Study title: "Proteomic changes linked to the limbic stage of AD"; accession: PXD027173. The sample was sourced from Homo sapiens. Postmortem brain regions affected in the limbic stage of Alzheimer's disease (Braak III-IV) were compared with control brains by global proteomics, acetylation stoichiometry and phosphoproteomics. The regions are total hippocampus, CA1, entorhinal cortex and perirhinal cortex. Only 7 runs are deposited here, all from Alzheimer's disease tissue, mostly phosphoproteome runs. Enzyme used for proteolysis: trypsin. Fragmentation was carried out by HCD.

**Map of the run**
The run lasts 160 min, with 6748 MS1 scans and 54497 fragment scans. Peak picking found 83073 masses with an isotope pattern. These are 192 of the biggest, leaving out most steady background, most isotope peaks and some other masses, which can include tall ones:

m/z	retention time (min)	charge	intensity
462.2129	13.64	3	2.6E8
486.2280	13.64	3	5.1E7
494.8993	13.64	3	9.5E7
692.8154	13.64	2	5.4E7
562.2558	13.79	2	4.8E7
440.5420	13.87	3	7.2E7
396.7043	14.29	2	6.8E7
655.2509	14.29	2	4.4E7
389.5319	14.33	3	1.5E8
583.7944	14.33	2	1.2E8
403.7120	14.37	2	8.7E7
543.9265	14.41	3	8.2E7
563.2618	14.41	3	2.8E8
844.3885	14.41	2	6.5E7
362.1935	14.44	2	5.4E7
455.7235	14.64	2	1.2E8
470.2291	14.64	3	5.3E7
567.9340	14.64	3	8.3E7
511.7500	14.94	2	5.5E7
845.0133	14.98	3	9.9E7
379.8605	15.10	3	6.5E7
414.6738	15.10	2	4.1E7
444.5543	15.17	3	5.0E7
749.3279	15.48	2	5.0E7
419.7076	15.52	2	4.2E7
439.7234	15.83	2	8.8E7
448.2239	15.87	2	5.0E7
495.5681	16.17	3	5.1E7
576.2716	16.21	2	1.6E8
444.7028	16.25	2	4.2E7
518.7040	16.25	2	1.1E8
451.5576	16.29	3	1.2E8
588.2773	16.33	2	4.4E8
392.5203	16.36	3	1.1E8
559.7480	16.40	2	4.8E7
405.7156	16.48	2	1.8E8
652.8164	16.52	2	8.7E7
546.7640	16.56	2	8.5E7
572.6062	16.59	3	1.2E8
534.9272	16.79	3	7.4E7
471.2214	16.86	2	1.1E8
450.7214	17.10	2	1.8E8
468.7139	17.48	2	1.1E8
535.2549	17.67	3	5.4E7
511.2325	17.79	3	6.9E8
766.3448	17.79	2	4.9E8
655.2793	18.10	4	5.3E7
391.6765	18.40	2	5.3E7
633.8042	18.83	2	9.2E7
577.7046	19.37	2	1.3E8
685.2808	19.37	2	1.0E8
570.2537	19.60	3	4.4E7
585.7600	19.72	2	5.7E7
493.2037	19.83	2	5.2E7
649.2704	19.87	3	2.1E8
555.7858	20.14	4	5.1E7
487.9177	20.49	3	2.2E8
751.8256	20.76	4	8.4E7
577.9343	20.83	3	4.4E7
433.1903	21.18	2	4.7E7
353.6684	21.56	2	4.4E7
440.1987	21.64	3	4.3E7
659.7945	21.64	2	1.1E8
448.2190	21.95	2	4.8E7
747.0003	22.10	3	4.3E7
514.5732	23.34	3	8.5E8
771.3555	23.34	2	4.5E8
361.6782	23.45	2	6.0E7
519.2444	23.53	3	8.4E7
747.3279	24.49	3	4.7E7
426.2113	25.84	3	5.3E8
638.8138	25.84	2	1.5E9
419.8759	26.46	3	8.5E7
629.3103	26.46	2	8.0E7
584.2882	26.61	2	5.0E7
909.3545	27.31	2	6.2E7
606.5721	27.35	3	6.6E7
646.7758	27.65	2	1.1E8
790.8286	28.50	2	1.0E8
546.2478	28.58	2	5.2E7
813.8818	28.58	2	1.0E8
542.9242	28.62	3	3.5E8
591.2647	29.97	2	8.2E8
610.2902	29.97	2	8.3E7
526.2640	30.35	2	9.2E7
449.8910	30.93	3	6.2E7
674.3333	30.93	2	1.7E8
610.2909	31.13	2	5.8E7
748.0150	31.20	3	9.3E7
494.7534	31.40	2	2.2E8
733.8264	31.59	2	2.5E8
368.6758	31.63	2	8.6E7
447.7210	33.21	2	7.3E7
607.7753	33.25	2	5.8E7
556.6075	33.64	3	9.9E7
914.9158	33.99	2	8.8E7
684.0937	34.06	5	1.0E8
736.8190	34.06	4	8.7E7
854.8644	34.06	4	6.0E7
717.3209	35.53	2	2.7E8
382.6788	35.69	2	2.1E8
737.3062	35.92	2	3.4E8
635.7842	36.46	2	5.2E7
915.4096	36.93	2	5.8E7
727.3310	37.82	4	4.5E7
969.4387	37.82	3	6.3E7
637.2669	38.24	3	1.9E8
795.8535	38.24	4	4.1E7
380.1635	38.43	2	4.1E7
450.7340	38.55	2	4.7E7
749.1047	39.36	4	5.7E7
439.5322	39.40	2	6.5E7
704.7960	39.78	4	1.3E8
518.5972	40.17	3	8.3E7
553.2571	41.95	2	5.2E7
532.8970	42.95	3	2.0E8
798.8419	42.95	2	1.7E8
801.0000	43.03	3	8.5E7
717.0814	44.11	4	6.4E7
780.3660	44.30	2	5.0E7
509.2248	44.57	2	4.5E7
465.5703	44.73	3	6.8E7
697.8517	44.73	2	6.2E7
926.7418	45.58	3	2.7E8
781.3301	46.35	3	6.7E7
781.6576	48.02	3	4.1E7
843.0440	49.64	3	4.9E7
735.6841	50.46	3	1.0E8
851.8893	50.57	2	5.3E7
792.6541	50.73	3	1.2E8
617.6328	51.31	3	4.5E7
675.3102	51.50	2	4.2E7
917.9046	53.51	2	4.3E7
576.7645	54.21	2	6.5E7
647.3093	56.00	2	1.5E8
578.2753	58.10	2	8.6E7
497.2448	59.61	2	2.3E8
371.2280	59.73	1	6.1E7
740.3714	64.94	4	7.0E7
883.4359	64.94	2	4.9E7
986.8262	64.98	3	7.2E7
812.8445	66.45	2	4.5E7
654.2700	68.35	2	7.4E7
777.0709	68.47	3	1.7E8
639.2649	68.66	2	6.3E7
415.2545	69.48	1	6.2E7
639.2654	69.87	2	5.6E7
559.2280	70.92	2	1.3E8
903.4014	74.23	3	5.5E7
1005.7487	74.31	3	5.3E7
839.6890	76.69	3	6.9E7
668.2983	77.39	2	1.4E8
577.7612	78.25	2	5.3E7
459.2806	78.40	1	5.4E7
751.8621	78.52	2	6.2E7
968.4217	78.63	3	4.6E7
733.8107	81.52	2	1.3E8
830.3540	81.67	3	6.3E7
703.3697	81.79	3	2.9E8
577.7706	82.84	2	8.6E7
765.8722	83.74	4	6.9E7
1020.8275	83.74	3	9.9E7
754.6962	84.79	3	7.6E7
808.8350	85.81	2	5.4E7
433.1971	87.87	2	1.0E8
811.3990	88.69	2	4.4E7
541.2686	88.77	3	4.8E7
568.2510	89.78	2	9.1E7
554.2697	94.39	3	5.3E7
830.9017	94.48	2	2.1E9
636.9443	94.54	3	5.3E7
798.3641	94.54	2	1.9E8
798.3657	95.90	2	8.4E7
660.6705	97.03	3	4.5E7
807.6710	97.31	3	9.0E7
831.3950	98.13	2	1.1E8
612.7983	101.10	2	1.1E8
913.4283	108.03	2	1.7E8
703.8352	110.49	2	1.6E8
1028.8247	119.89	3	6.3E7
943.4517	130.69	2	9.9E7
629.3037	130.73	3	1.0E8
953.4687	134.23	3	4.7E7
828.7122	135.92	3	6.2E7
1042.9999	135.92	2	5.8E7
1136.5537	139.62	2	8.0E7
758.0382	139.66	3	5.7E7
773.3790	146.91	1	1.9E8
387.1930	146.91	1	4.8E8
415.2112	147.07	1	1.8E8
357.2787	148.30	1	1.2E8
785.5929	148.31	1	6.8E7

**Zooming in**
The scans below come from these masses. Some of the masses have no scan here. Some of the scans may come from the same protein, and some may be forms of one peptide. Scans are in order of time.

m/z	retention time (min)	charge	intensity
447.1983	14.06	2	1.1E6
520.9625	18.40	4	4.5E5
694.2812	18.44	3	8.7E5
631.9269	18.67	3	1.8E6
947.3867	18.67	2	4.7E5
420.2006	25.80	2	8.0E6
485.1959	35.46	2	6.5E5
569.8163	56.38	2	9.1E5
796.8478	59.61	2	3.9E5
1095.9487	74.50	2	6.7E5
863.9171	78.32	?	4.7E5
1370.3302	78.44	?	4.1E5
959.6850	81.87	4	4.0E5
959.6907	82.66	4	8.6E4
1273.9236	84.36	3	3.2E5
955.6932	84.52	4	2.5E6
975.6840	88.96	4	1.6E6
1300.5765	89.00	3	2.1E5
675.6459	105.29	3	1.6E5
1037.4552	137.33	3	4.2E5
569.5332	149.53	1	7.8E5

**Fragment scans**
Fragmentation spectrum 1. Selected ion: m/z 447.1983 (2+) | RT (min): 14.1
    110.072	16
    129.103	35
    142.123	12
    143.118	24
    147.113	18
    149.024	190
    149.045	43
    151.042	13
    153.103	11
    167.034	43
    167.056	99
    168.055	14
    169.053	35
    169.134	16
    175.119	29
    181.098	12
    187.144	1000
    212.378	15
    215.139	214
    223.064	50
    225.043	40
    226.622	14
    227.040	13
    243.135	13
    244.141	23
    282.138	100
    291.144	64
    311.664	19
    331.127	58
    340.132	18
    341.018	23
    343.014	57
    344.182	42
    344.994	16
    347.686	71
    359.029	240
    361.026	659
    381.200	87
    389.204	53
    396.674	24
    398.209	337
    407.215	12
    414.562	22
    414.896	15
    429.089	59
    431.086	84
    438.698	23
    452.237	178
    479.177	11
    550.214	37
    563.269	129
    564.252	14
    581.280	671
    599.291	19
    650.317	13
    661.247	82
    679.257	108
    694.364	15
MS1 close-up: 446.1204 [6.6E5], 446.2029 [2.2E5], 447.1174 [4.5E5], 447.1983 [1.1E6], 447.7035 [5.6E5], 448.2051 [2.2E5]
Peak labels:
ion	m/z
H immonium	110.07
y1	175.12
a2	187.14
b2	215.14
y4-H3PO4 2+	226.62
int(IE)	243.14
y2-H3PO4	244.14
y5-H3PO4 2+	291.14
y5-H2O 2+	331.13
y5 2+	340.13
b3	344.18
y6-H3PO4 2+	347.69
y3-H3PO4	381.20
y6 2+	396.67
precursor-H3PO4 2+	398.21
y4-H3PO4	452.24
y3	479.18
y4	550.21
y5-H3PO4	581.28
y5-H2O	661.25
y5	679.26
y6-H3PO4	694.36
Suggested sequence: TIEAHS(ph)R
Probability: 0.99
Protein: Dihydropyrimidinase-related protein 2 (DPYSL2, Q16555)

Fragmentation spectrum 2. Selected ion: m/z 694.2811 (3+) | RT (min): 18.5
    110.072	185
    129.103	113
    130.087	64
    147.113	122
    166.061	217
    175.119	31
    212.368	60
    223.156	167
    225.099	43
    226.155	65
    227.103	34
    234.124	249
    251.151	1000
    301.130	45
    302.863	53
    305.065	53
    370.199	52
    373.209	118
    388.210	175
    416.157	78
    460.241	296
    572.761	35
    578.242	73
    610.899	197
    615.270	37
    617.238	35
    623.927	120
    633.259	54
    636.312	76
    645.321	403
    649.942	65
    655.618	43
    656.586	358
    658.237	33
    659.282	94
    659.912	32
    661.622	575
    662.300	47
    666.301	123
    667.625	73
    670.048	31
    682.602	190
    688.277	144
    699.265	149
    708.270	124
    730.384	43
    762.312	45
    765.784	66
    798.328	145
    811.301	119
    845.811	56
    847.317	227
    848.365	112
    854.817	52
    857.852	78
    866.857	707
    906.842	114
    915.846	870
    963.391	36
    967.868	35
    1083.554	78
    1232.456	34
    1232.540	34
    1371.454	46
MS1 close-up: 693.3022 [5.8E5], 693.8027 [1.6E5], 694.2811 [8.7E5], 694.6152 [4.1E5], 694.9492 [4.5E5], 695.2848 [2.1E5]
Peak labels:
ion	m/z
H immonium	110.07
y1-H2O	129.10
y1-NH3	130.09
y1	147.11
a2	223.16
int(PE)	227.10
b2	251.15
int(HY)	301.13
b3-H2O	370.20
y3	373.21
b3	388.21
int(HYD)	416.16
y4	460.24
y15 3+	610.90
b9 2+	617.24
y16 3+	656.59
y12-H3PO4 2+	659.28
precursor-H3PO4 3+	661.62
y6	662.30
b5	666.30
precursor-H2O 3+	688.28
y12-H2O 2+	699.27
y12 2+	708.27
b13-H3PO4 2+	762.31
y13 2+	765.78
y14-H3PO4 2+	798.33
b13 2+	811.30
b14-H2O 2+	845.81
y14 2+	847.32
y8	848.37
b14 2+	854.82
y15-H3PO4 2+	866.86
y15-H2O 2+	906.84
y15 2+	915.85
y9	963.39
b16 2+	967.87
Suggested sequence: LHHYDERS(ph)DGESDSPEK
Probability: 0.99
Protein: Amyloid-beta A4 precursor protein-binding family A member 1 (APBA1, Q02410)

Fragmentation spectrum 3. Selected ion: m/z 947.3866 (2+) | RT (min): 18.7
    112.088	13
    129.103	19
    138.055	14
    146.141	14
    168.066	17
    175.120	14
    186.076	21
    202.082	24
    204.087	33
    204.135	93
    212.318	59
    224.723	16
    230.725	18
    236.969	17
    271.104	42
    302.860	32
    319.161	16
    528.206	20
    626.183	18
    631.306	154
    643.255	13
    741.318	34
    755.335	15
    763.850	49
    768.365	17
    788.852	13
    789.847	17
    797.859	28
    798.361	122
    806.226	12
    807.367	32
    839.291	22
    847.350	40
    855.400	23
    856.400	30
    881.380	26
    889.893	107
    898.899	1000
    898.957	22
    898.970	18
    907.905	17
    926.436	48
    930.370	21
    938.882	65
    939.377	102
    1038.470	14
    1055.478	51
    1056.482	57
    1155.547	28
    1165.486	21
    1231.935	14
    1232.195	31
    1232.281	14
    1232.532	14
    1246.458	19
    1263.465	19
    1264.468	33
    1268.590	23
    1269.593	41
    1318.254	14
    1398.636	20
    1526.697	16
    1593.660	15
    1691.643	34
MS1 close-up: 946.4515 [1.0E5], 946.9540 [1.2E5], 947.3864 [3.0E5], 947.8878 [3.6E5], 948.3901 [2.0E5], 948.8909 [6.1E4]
Peak labels:
ion	m/z
y1-H2O	129.10
b2	202.08
y2	204.14
b3-H3PO4	271.10
y3	319.16
b5-H3PO4	528.21
b5	626.18
y6	631.31
b7-H3PO4	741.32
y7	768.37
y15-H3PO4 2+	797.86
b7	839.29
y8	855.40
y9	926.44
y10	1055.48
y10 isotope	1056.48
b11-H3PO4	1165.49
b11	1263.47
y12	1268.59
Suggested sequence: SNS(ph)QENVEASHPSQDGK
Probability: 0.98
Protein: Amyloid-beta A4 precursor protein-binding family A member 1 (APBA1, Q02410)

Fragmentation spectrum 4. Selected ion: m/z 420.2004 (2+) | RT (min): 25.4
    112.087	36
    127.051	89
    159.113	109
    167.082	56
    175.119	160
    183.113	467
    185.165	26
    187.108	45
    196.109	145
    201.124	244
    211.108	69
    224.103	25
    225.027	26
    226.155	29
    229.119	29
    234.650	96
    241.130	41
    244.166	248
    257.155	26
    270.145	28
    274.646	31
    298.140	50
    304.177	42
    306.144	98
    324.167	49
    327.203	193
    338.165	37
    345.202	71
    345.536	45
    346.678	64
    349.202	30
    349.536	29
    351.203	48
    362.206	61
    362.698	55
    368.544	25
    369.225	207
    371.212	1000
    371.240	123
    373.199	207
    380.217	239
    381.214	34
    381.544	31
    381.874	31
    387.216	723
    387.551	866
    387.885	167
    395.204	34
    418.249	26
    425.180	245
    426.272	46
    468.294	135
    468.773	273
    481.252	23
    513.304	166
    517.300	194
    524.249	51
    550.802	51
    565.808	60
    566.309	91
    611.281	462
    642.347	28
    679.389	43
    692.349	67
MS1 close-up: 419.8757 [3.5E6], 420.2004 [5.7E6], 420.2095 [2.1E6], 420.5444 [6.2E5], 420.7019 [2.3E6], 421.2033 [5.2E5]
Peak labels:
ion	m/z
a2	201.12
b2-H2O	211.11
y2-H2O	226.16
b2	229.12
y2	244.17
y5-H3PO4 2+	257.16
b3-H2O	298.14
y5 2+	306.14
y3-H3PO4	327.20
precursor-H3PO4 2+	371.21
y3	425.18
y4-H3PO4	426.27
y5-H3PO4	513.30
y4	524.25
y5	611.28
Suggested sequence: EVSVT(ph)PK
Probability: 0.98
Protein: Dihydropyrimidinase-related protein 2 (DPYSL2, Q16555)

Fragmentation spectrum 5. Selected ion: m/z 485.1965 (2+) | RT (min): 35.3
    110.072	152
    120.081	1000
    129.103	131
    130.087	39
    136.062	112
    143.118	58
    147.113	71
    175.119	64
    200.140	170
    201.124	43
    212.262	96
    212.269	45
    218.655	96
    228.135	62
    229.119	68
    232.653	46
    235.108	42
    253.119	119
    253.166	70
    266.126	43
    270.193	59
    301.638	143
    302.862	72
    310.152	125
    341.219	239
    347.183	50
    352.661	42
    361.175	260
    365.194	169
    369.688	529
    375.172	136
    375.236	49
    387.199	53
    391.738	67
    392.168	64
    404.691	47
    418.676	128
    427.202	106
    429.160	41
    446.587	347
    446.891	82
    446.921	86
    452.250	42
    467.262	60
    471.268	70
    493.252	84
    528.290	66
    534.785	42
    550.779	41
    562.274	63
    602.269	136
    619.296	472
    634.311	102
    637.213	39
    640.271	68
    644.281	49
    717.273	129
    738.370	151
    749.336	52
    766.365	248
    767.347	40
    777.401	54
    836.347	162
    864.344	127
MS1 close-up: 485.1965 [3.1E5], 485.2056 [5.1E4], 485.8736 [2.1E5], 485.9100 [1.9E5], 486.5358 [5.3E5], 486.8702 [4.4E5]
Peak labels:
ion	m/z
H immonium	110.07
F immonium	120.08
a2	200.14
b2	228.14
y2-H2O	235.11
y2	253.12
b6-H3PO4 2+	310.15
b3-H2O	347.18
b3	365.19
b4	493.25
b5-H3PO4	562.27
b6-H3PO4	619.30
y6-H3PO4	644.28
b6	717.27
b7-H3PO4	766.37
a7	836.35
b7	864.34
Suggested sequence: NLHQS(ph)GFS
Probability: 0.99
Protein: Dihydropyrimidinase-related protein 2 (DPYSL2, Q16555) (or a close relative)

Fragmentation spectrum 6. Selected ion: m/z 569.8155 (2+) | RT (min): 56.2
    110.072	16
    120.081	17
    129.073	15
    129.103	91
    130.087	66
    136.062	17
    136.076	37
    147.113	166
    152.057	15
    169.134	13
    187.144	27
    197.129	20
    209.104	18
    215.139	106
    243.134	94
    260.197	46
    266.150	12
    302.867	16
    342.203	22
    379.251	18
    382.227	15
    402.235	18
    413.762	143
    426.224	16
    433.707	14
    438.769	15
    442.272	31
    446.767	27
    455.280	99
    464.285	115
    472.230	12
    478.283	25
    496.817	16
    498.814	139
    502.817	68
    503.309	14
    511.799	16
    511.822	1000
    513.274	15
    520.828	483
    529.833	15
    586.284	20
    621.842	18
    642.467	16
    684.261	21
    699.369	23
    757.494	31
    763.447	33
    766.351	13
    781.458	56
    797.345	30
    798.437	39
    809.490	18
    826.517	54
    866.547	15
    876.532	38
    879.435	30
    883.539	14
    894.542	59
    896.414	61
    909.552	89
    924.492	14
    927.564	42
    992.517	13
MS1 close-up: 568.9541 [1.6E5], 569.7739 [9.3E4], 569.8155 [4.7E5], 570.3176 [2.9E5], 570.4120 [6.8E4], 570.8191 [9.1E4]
Peak labels:
ion	m/z
y1-H2O	129.10
y1-NH3	130.09
y1	147.11
a2	187.14
b2-H2O	197.13
b2	215.14
y2	260.20
y6 2+	379.25
y7-H3PO4 2+	413.76
y8-H3PO4 2+	464.29
y8 2+	513.27
precursor-H3PO4 2+	520.83
y5	642.47
y6	757.49
b6	766.35
b7-H3PO4	781.46
y7-H3PO4	826.52
b7	879.44
b8-H3PO4	894.54
y7	924.49
y8-H3PO4	927.56
b8	992.52
Suggested sequence: ITS(ph)DRLLIK
Probability: 0.99
Protein: Dihydropyrimidinase-related protein 2 (DPYSL2, Q16555) (or a close relative)

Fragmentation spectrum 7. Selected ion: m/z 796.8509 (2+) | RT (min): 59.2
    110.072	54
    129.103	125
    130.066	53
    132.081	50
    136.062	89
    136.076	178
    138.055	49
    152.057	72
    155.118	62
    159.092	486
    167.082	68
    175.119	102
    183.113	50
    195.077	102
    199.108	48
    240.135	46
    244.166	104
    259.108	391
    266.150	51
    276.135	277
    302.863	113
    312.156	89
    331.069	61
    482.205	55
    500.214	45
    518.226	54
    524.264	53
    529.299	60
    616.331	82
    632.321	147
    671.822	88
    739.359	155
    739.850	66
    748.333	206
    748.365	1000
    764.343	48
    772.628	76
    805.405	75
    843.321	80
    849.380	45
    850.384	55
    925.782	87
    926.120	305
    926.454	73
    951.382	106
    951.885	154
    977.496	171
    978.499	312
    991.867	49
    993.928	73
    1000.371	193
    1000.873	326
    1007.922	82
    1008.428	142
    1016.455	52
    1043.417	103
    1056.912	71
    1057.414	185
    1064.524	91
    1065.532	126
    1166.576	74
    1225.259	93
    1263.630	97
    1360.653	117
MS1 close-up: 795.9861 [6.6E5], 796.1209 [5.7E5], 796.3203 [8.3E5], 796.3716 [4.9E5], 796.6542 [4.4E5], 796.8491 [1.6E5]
Peak labels:
ion	m/z
y1-H2O	129.10
Y immonium	136.08
y2	244.17
b2	331.07
b5-H3PO4	518.23
y5	529.30
y6	616.33
y9	977.50
y10	1064.52
Suggested sequence: YS(ph)PTSPTYSPTSPK
Probability: 0.75
Alternative assignments: something else, 0.25
Protein: DNA-directed RNA polymerase II subunit RPB1 (POLR2A, P24928), if the peptide is right

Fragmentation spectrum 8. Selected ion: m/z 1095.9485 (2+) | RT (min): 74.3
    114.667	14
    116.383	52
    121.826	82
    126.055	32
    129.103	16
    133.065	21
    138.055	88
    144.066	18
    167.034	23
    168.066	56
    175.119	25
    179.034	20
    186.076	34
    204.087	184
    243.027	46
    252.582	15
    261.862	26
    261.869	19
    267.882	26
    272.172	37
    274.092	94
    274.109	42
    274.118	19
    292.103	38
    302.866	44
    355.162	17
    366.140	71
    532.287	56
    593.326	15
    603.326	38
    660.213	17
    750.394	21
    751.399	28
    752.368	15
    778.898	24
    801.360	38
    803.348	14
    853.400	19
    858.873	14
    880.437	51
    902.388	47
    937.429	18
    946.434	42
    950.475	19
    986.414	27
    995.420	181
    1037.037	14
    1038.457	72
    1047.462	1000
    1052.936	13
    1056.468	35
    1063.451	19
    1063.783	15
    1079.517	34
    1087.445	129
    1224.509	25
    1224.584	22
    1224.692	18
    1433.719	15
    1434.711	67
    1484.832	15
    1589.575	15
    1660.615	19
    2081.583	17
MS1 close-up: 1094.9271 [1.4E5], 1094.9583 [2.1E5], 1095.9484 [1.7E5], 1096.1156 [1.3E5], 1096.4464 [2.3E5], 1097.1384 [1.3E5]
Peak labels:
ion	m/z
y1	175.12
y2	272.17
y4	532.29
y5	603.33
b7-H3PO4	660.21
y6	750.39
y13-NH3 2+	752.37
y8	950.48
y9	1079.52
y12	1433.72
Suggested sequence: S(ph)DGESDSPEKEAEFAPYPR
Probability: 0.60
Alternative assignments: SDGESDS(ph)PEKEAEFAPYPR, 0.20; SDGES(ph)DSPEKEAEFAPYPR, 0.05
Positional isomers that this scan does not fully resolve.
Protein: Amyloid-beta A4 precursor protein-binding family A member 1 (APBA1, Q02410)

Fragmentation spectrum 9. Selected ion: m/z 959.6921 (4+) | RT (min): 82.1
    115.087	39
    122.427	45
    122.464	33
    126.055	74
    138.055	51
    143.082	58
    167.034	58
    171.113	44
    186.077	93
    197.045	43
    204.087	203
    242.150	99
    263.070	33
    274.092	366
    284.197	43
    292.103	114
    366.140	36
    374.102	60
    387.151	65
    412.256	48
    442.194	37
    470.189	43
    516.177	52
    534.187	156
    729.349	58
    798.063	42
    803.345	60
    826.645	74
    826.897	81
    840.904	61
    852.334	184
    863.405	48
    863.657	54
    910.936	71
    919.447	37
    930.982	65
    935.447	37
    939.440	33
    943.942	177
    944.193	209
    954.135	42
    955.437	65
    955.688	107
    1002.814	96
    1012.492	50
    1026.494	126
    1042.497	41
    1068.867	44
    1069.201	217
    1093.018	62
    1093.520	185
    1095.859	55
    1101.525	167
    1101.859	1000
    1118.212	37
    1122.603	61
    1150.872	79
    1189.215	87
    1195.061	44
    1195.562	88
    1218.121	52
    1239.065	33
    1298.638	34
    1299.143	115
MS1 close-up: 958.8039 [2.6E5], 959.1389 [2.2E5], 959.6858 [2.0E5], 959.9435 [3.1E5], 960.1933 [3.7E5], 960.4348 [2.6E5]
Peak labels:
ion	m/z
a2	115.09
b2	143.08
b4	387.15
b5-CH4SO	470.19
b5-H2O	516.18
b5	534.19
precursor-NH3 4+	955.44
precursor-NH3 4+ isotope	955.69
y31 3+	1101.53
y11	1122.60
Suggested sequence: AAEDM(ox)PEAEQDLERPPTPAGGRPDS(ph)PGLQAPAGQQR
Probability: 0.45
Alternative assignments: AAEDM(ox)PEAEQDLERPPT(ph)PAGGRPDSPGLQAPAGQQR, 0.15; something else, 0.40
Positional isomers that this scan does not fully resolve.
Protein: Amyloid-beta A4 precursor protein-binding family A member 1 (APBA1, Q02410), if the peptide is right

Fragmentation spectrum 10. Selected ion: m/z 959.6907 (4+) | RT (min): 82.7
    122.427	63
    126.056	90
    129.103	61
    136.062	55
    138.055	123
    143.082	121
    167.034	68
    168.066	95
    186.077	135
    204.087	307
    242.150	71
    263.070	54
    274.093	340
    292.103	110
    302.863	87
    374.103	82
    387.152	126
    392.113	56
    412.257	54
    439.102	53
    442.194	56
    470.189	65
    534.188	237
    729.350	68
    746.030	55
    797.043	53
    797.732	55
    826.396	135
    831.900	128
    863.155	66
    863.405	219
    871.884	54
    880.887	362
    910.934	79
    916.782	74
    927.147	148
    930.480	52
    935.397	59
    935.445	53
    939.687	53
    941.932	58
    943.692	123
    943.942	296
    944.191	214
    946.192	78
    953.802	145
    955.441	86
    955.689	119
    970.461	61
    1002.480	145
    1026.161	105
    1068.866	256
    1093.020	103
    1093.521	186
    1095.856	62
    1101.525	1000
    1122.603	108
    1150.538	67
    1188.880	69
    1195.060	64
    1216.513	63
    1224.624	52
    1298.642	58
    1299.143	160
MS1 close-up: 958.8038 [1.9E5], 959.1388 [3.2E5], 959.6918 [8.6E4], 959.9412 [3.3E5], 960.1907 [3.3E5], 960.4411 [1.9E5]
Peak labels:
ion	m/z
b2	143.08
int(EDM(ox)-H2O)	374.10
b4	387.15
int(EDM(ox))	392.11
b5-CH4SO	470.19
b5	534.19
y23 3+	797.73
y26 3+	916.78
y35 4+	941.93
precursor-CH4SO 4+	943.69
precursor-CH4SO 4+ isotope	943.94
precursor-CH4SO 4+ 2nd isotope	944.19
precursor-NH3 4+	955.44
precursor-NH3 4+ isotope	955.69
y19 2+	970.46
y28 3+	1002.48
y29 3+	1026.16
y31 3+	1101.53
y11	1122.60
y32 3+	1150.54
y33 3+	1188.88
Suggested sequence: AAEDM(ox)PEAEQDLERPPTPAGGRPDS(ph)PGLQAPAGQQR
Probability: 0.45
Alternative assignments: AAEDM(ox)PEAEQDLERPPT(ph)PAGGRPDSPGLQAPAGQQR, 0.40
Positional isomers that this scan does not fully resolve.
Protein: Amyloid-beta A4 precursor protein-binding family A member 1 (APBA1, Q02410)

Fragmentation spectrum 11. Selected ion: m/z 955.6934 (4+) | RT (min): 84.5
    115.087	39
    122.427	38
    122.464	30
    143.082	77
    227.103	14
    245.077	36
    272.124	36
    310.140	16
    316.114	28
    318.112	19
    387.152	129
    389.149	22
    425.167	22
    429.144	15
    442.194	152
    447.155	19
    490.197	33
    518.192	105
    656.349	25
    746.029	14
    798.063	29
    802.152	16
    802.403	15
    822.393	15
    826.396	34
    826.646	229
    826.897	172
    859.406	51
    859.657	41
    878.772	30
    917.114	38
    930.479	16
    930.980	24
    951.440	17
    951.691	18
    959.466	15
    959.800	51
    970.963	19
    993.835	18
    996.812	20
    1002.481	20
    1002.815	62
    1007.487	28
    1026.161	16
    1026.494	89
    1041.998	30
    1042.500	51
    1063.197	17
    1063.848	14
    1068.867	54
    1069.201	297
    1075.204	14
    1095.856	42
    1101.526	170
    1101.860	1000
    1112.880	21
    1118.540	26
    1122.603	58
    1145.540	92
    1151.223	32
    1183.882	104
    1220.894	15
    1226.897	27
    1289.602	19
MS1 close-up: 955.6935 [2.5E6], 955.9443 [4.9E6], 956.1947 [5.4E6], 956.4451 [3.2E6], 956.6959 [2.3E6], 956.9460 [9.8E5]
Peak labels:
ion	m/z
a2	115.09
b2	143.08
b3	272.12
b4	387.15
a5	490.20
b5	518.19
y6	656.35
y19 2+	930.48
y19 2+ isotope	930.98
precursor-NH3 4+	951.44
precursor-NH3 4+ isotope	951.69
y27 3+	959.47
y28 3+	1002.48
y28 3+ isotope	1002.82
y29 3+	1026.16
y31 3+	1101.53
y11	1122.60
Suggested sequence: AAEDMPEAEQDLERPPT(ph)PAGGRPDSPGLQAPAGQQR
Probability: 0.50
Alternative assignments: AAEDMPEAEQDLERPPTPAGGRPDS(ph)PGLQAPAGQQR, 0.40
Positional isomers that this scan does not fully resolve.
Protein: Amyloid-beta A4 precursor protein-binding family A member 1 (APBA1, Q02410)

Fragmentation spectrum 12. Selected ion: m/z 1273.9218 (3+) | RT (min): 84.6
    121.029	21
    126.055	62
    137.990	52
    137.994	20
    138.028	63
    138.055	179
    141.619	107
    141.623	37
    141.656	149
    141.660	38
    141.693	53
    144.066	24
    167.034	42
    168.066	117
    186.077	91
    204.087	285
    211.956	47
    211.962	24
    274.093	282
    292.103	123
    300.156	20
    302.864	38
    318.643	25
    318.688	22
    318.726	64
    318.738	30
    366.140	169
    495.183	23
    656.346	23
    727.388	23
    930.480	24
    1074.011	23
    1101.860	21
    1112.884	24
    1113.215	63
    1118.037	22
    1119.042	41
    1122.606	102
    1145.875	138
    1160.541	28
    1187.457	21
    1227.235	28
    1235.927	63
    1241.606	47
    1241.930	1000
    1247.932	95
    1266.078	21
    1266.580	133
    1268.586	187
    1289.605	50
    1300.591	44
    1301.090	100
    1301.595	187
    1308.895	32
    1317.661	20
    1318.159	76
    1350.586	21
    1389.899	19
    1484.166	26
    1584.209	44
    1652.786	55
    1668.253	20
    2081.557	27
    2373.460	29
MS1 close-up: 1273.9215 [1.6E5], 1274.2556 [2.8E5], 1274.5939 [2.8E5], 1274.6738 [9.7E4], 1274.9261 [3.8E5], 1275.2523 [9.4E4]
Peak labels:
ion	m/z
y6	656.35
y7	727.39
y22 2+	1118.04
y11	1122.61
b11	1187.46
b24 2+	1266.08
y12	1289.61
b25-H3PO4 2+	1300.59
b25-H3PO4 2+ isotope	1301.09
b25-H3PO4 2+ 2nd isotope	1301.60
Suggested sequence: AAEDMPEAEQDLERPPTPAGGRPDS(ph)PGLQAPAGQQR
Probability: 0.60
Alternative assignments: something else, 0.40
Protein: Amyloid-beta A4 precursor protein-binding family A member 1 (APBA1, Q02410), if the peptide is right

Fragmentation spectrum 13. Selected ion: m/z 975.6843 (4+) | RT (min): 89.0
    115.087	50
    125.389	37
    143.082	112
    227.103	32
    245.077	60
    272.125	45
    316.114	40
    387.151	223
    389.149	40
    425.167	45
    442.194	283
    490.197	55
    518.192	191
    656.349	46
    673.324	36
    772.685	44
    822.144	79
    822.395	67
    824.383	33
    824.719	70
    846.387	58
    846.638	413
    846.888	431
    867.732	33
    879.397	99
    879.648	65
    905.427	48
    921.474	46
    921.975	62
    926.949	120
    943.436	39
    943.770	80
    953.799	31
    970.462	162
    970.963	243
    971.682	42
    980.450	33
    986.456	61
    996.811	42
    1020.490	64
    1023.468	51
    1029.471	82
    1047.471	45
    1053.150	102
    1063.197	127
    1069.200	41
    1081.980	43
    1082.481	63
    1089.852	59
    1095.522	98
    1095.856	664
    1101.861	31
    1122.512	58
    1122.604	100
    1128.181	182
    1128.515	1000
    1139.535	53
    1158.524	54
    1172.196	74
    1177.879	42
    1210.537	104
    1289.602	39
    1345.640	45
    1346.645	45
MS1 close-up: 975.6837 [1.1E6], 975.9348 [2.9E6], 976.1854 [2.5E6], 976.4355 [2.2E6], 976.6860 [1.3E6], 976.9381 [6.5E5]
Peak labels:
ion	m/z
a2	115.09
b2	143.08
b3	272.13
b4	387.15
a5	490.20
b5	518.19
y6	656.35
y23 3+	824.38
y23 3+ isotope	824.72
y19-H3PO4 2+	921.47
y19-H3PO4 2+ isotope	921.98
y26 3+	943.44
y26 3+ isotope	943.77
y19 2+	970.46
y19 2+ isotope	970.96
b18-H3PO4 2+	980.45
y11	1122.60
y31 3+	1128.18
y12	1289.60
Suggested sequence: AAEDMPEAEQDLERPPT(ph)PAGGRPDS(ph)PGLQAPAGQQR
Probability: 0.90
Protein: Amyloid-beta A4 precursor protein-binding family A member 1 (APBA1, Q02410)

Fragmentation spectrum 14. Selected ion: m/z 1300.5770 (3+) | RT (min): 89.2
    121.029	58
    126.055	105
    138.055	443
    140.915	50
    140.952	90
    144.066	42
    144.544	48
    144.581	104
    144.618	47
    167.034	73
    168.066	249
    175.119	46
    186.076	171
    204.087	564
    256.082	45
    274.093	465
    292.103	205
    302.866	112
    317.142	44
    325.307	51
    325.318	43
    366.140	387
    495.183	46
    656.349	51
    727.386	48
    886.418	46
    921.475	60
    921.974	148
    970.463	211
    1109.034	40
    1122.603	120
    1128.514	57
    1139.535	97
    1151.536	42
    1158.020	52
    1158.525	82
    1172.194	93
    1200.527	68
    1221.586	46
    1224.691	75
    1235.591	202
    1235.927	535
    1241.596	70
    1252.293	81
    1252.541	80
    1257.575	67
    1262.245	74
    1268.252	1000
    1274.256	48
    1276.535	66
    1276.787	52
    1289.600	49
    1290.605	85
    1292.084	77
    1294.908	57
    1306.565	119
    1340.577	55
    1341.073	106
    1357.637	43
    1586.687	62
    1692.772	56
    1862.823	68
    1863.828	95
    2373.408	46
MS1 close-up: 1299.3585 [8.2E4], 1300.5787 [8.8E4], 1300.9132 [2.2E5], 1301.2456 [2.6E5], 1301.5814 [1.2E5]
The same neutral mass as scan 13, in a different charge state and at about the same time. Recurring here: scan 13's y6, y11, y12 and y19 2+.
Peak labels:
ion	m/z
y1	175.12
y6	656.35
y7	727.39
y17 2+	886.42
y19-H3PO4 2+	921.48
y19 2+	970.46
y22-H3PO4 2+	1109.03
y11	1122.60
y22 2+	1158.02
y22 2+ isotope	1158.53
y12	1289.60
y24-NH3 2+	1292.08
precursor-NH3 3+	1294.91
b25-H3PO4 2+	1340.58
b25-H3PO4 2+ isotope	1341.07
b17-H3PO4	1862.82
b17-H3PO4 isotope	1863.83
Suggested sequence: AAEDMPEAEQDLERPPT(ph)PAGGRPDS(ph)PGLQAPAGQQR
Probability: 0.60
Alternative assignments: something else, 0.40
Protein: Amyloid-beta A4 precursor protein-binding family A member 1 (APBA1, Q02410), if the peptide is right

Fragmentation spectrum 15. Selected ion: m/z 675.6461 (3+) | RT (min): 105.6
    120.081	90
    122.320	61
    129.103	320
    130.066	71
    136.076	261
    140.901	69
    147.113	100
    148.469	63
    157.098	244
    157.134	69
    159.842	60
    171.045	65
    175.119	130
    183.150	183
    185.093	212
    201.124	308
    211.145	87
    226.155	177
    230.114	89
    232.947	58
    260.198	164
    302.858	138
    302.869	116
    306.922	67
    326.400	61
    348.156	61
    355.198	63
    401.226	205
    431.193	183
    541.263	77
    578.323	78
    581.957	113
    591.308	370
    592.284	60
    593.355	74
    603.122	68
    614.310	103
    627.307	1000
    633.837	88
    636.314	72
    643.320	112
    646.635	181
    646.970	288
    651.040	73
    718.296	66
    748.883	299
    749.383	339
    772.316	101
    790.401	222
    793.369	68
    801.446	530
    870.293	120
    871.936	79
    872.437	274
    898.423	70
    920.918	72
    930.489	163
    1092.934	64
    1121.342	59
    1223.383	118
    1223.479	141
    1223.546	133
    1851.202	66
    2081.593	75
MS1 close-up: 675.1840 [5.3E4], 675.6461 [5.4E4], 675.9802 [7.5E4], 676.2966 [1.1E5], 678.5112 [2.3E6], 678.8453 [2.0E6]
Peak labels:
ion	m/z
Y immonium	136.08
a2	157.10
y1	175.12
b2	185.09
b3	348.16
int(EPK)	355.20
y6 2+	401.23
b4-H3PO4	431.19
y9 2+	578.32
y4	591.31
y10-H2O 2+	633.84
y15 3+	646.64
y15 3+ isotope	646.97
y12 2+	748.88
y12 2+ isotope	749.38
b7-H3PO4	772.32
y13-H3PO4 2+	790.40
y6	801.45
b7	870.29
y14-H3PO4 2+	871.94
y14 2+	920.92
y7	930.49
Suggested sequence: SPYT(ph)PDEPKEPIWVMR
Probability: 0.99
Protein: Amyloid-beta A4 precursor protein-binding family A member 1 (APBA1, Q02410)

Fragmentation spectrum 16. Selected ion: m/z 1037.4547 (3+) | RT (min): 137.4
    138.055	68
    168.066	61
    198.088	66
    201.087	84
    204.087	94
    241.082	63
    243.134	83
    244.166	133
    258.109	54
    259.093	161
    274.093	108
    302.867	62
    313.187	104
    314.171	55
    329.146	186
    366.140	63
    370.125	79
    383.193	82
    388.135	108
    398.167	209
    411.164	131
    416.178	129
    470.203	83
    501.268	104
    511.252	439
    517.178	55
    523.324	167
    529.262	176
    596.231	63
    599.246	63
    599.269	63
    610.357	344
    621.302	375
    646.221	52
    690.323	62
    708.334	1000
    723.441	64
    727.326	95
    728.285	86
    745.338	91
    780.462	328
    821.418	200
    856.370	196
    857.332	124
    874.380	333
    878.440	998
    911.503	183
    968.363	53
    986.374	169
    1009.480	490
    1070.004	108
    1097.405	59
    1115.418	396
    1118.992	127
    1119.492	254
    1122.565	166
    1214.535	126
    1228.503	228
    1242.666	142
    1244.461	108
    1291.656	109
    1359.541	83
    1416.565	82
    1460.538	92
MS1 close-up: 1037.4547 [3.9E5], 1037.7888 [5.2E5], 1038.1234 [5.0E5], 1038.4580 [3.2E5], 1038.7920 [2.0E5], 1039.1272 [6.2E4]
Peak labels:
ion	m/z
b2	201.09
int(EE-H2O)	241.08
int(EL)	243.13
y2	244.17
int(EQ)	258.11
int(EE)	259.09
y3-H3PO4	313.19
b3	329.15
int(EEE-H2O)	370.13
int(EEE)	388.14
b4-H2O	398.17
y3	411.16
b4	416.18
int(EPGW)	470.20
a5	501.27
b5-H2O	511.25
int(EEEE)	517.18
y5-H3PO4	523.32
b5	529.26
int(PGWEE)	599.25
b6-NH3	599.27
y6-H3PO4	610.36
y5	621.30
y6-H2O	690.32
y6	708.33
y7-H3PO4	723.44
b7-H2O	727.33
int(PGWEEE)	728.29
b7	745.34
y8-H3PO4	780.46
y7	821.42
b8-H2O	856.37
b8	874.38
y8	878.44
y9-H3PO4	911.50
y9	1009.48
y19-H3PO4 2+	1070.00
y19 2+	1118.99
y19 2+ isotope	1119.49
y10	1122.57
b11	1214.54
Suggested sequence: AEQSISEEPGWEEEEEELMGISPIS(ph)PK
Probability: 0.99
Protein: BSD domain-containing protein 1 (BSDC1, Q9NW68)

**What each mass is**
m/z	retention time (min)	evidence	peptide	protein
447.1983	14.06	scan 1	TIEAHS(ph)R	DPYSL2
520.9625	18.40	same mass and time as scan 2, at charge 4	LHHYDERS(ph)DGESDSPEK	APBA1
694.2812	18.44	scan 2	LHHYDERS(ph)DGESDSPEK	APBA1
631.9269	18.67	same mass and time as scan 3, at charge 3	SNS(ph)QENVEASHPSQDGK	APBA1
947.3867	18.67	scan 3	SNS(ph)QENVEASHPSQDGK	APBA1
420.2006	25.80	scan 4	EVSVT(ph)PK	DPYSL2
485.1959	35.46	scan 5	NLHQS(ph)GFS	DPYSL2 (or a close relative)
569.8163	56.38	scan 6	ITS(ph)DRLLIK	DPYSL2 (or a close relative)
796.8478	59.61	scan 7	YS(ph)PTSPTYSPTSPK (uncertain)	POLR2A, if the peptide is right
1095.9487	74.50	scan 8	S(ph)DGESDSPEKEAEFAPYPR (site uncertain)	APBA1
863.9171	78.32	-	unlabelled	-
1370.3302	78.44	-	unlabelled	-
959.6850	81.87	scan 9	AAEDM(ox)PEAEQDLERPPTPAGGRPDS(ph)PGLQAPAGQQR (only a guess)	APBA1, if the peptide is right
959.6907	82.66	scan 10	AAEDM(ox)PEAEQDLERPPTPAGGRPDS(ph)PGLQAPAGQQR (site uncertain)	APBA1
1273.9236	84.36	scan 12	AAEDMPEAEQDLERPPTPAGGRPDS(ph)PGLQAPAGQQR (uncertain)	APBA1, if the peptide is right
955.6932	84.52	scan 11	AAEDMPEAEQDLERPPT(ph)PAGGRPDSPGLQAPAGQQR (site uncertain)	APBA1
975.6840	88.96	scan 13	AAEDMPEAEQDLERPPT(ph)PAGGRPDS(ph)PGLQAPAGQQR	APBA1
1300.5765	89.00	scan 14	AAEDMPEAEQDLERPPT(ph)PAGGRPDS(ph)PGLQAPAGQQR (uncertain)	APBA1, if the peptide is right
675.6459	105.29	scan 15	SPYT(ph)PDEPKEPIWVMR	APBA1
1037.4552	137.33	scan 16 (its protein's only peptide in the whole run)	AEQSISEEPGWEEEEEELMGISPIS(ph)PK	BSDC1 (rests on one peptide)
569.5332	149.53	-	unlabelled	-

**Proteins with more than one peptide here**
- Scans 1, 4, 5 and 6: 4 peptides of Dihydropyrimidinase-related protein 2 (DPYSL2, Q16555). These scans cover residues 12-20, 57-63, 505-511 and 533-540 of its 572 residues. 2 of the peptides could also come from a close relative.
- Scans 2, 3, 8, 10, 11, 13 and 15: 5 peptides of Amyloid-beta A4 precursor protein-binding family A member 1 (APBA1, Q02410). These scans cover residues 235-260, 289-324, 367-382 and 566-582 of its 837 residues. Scans 9, 12 and 14 may belong here too.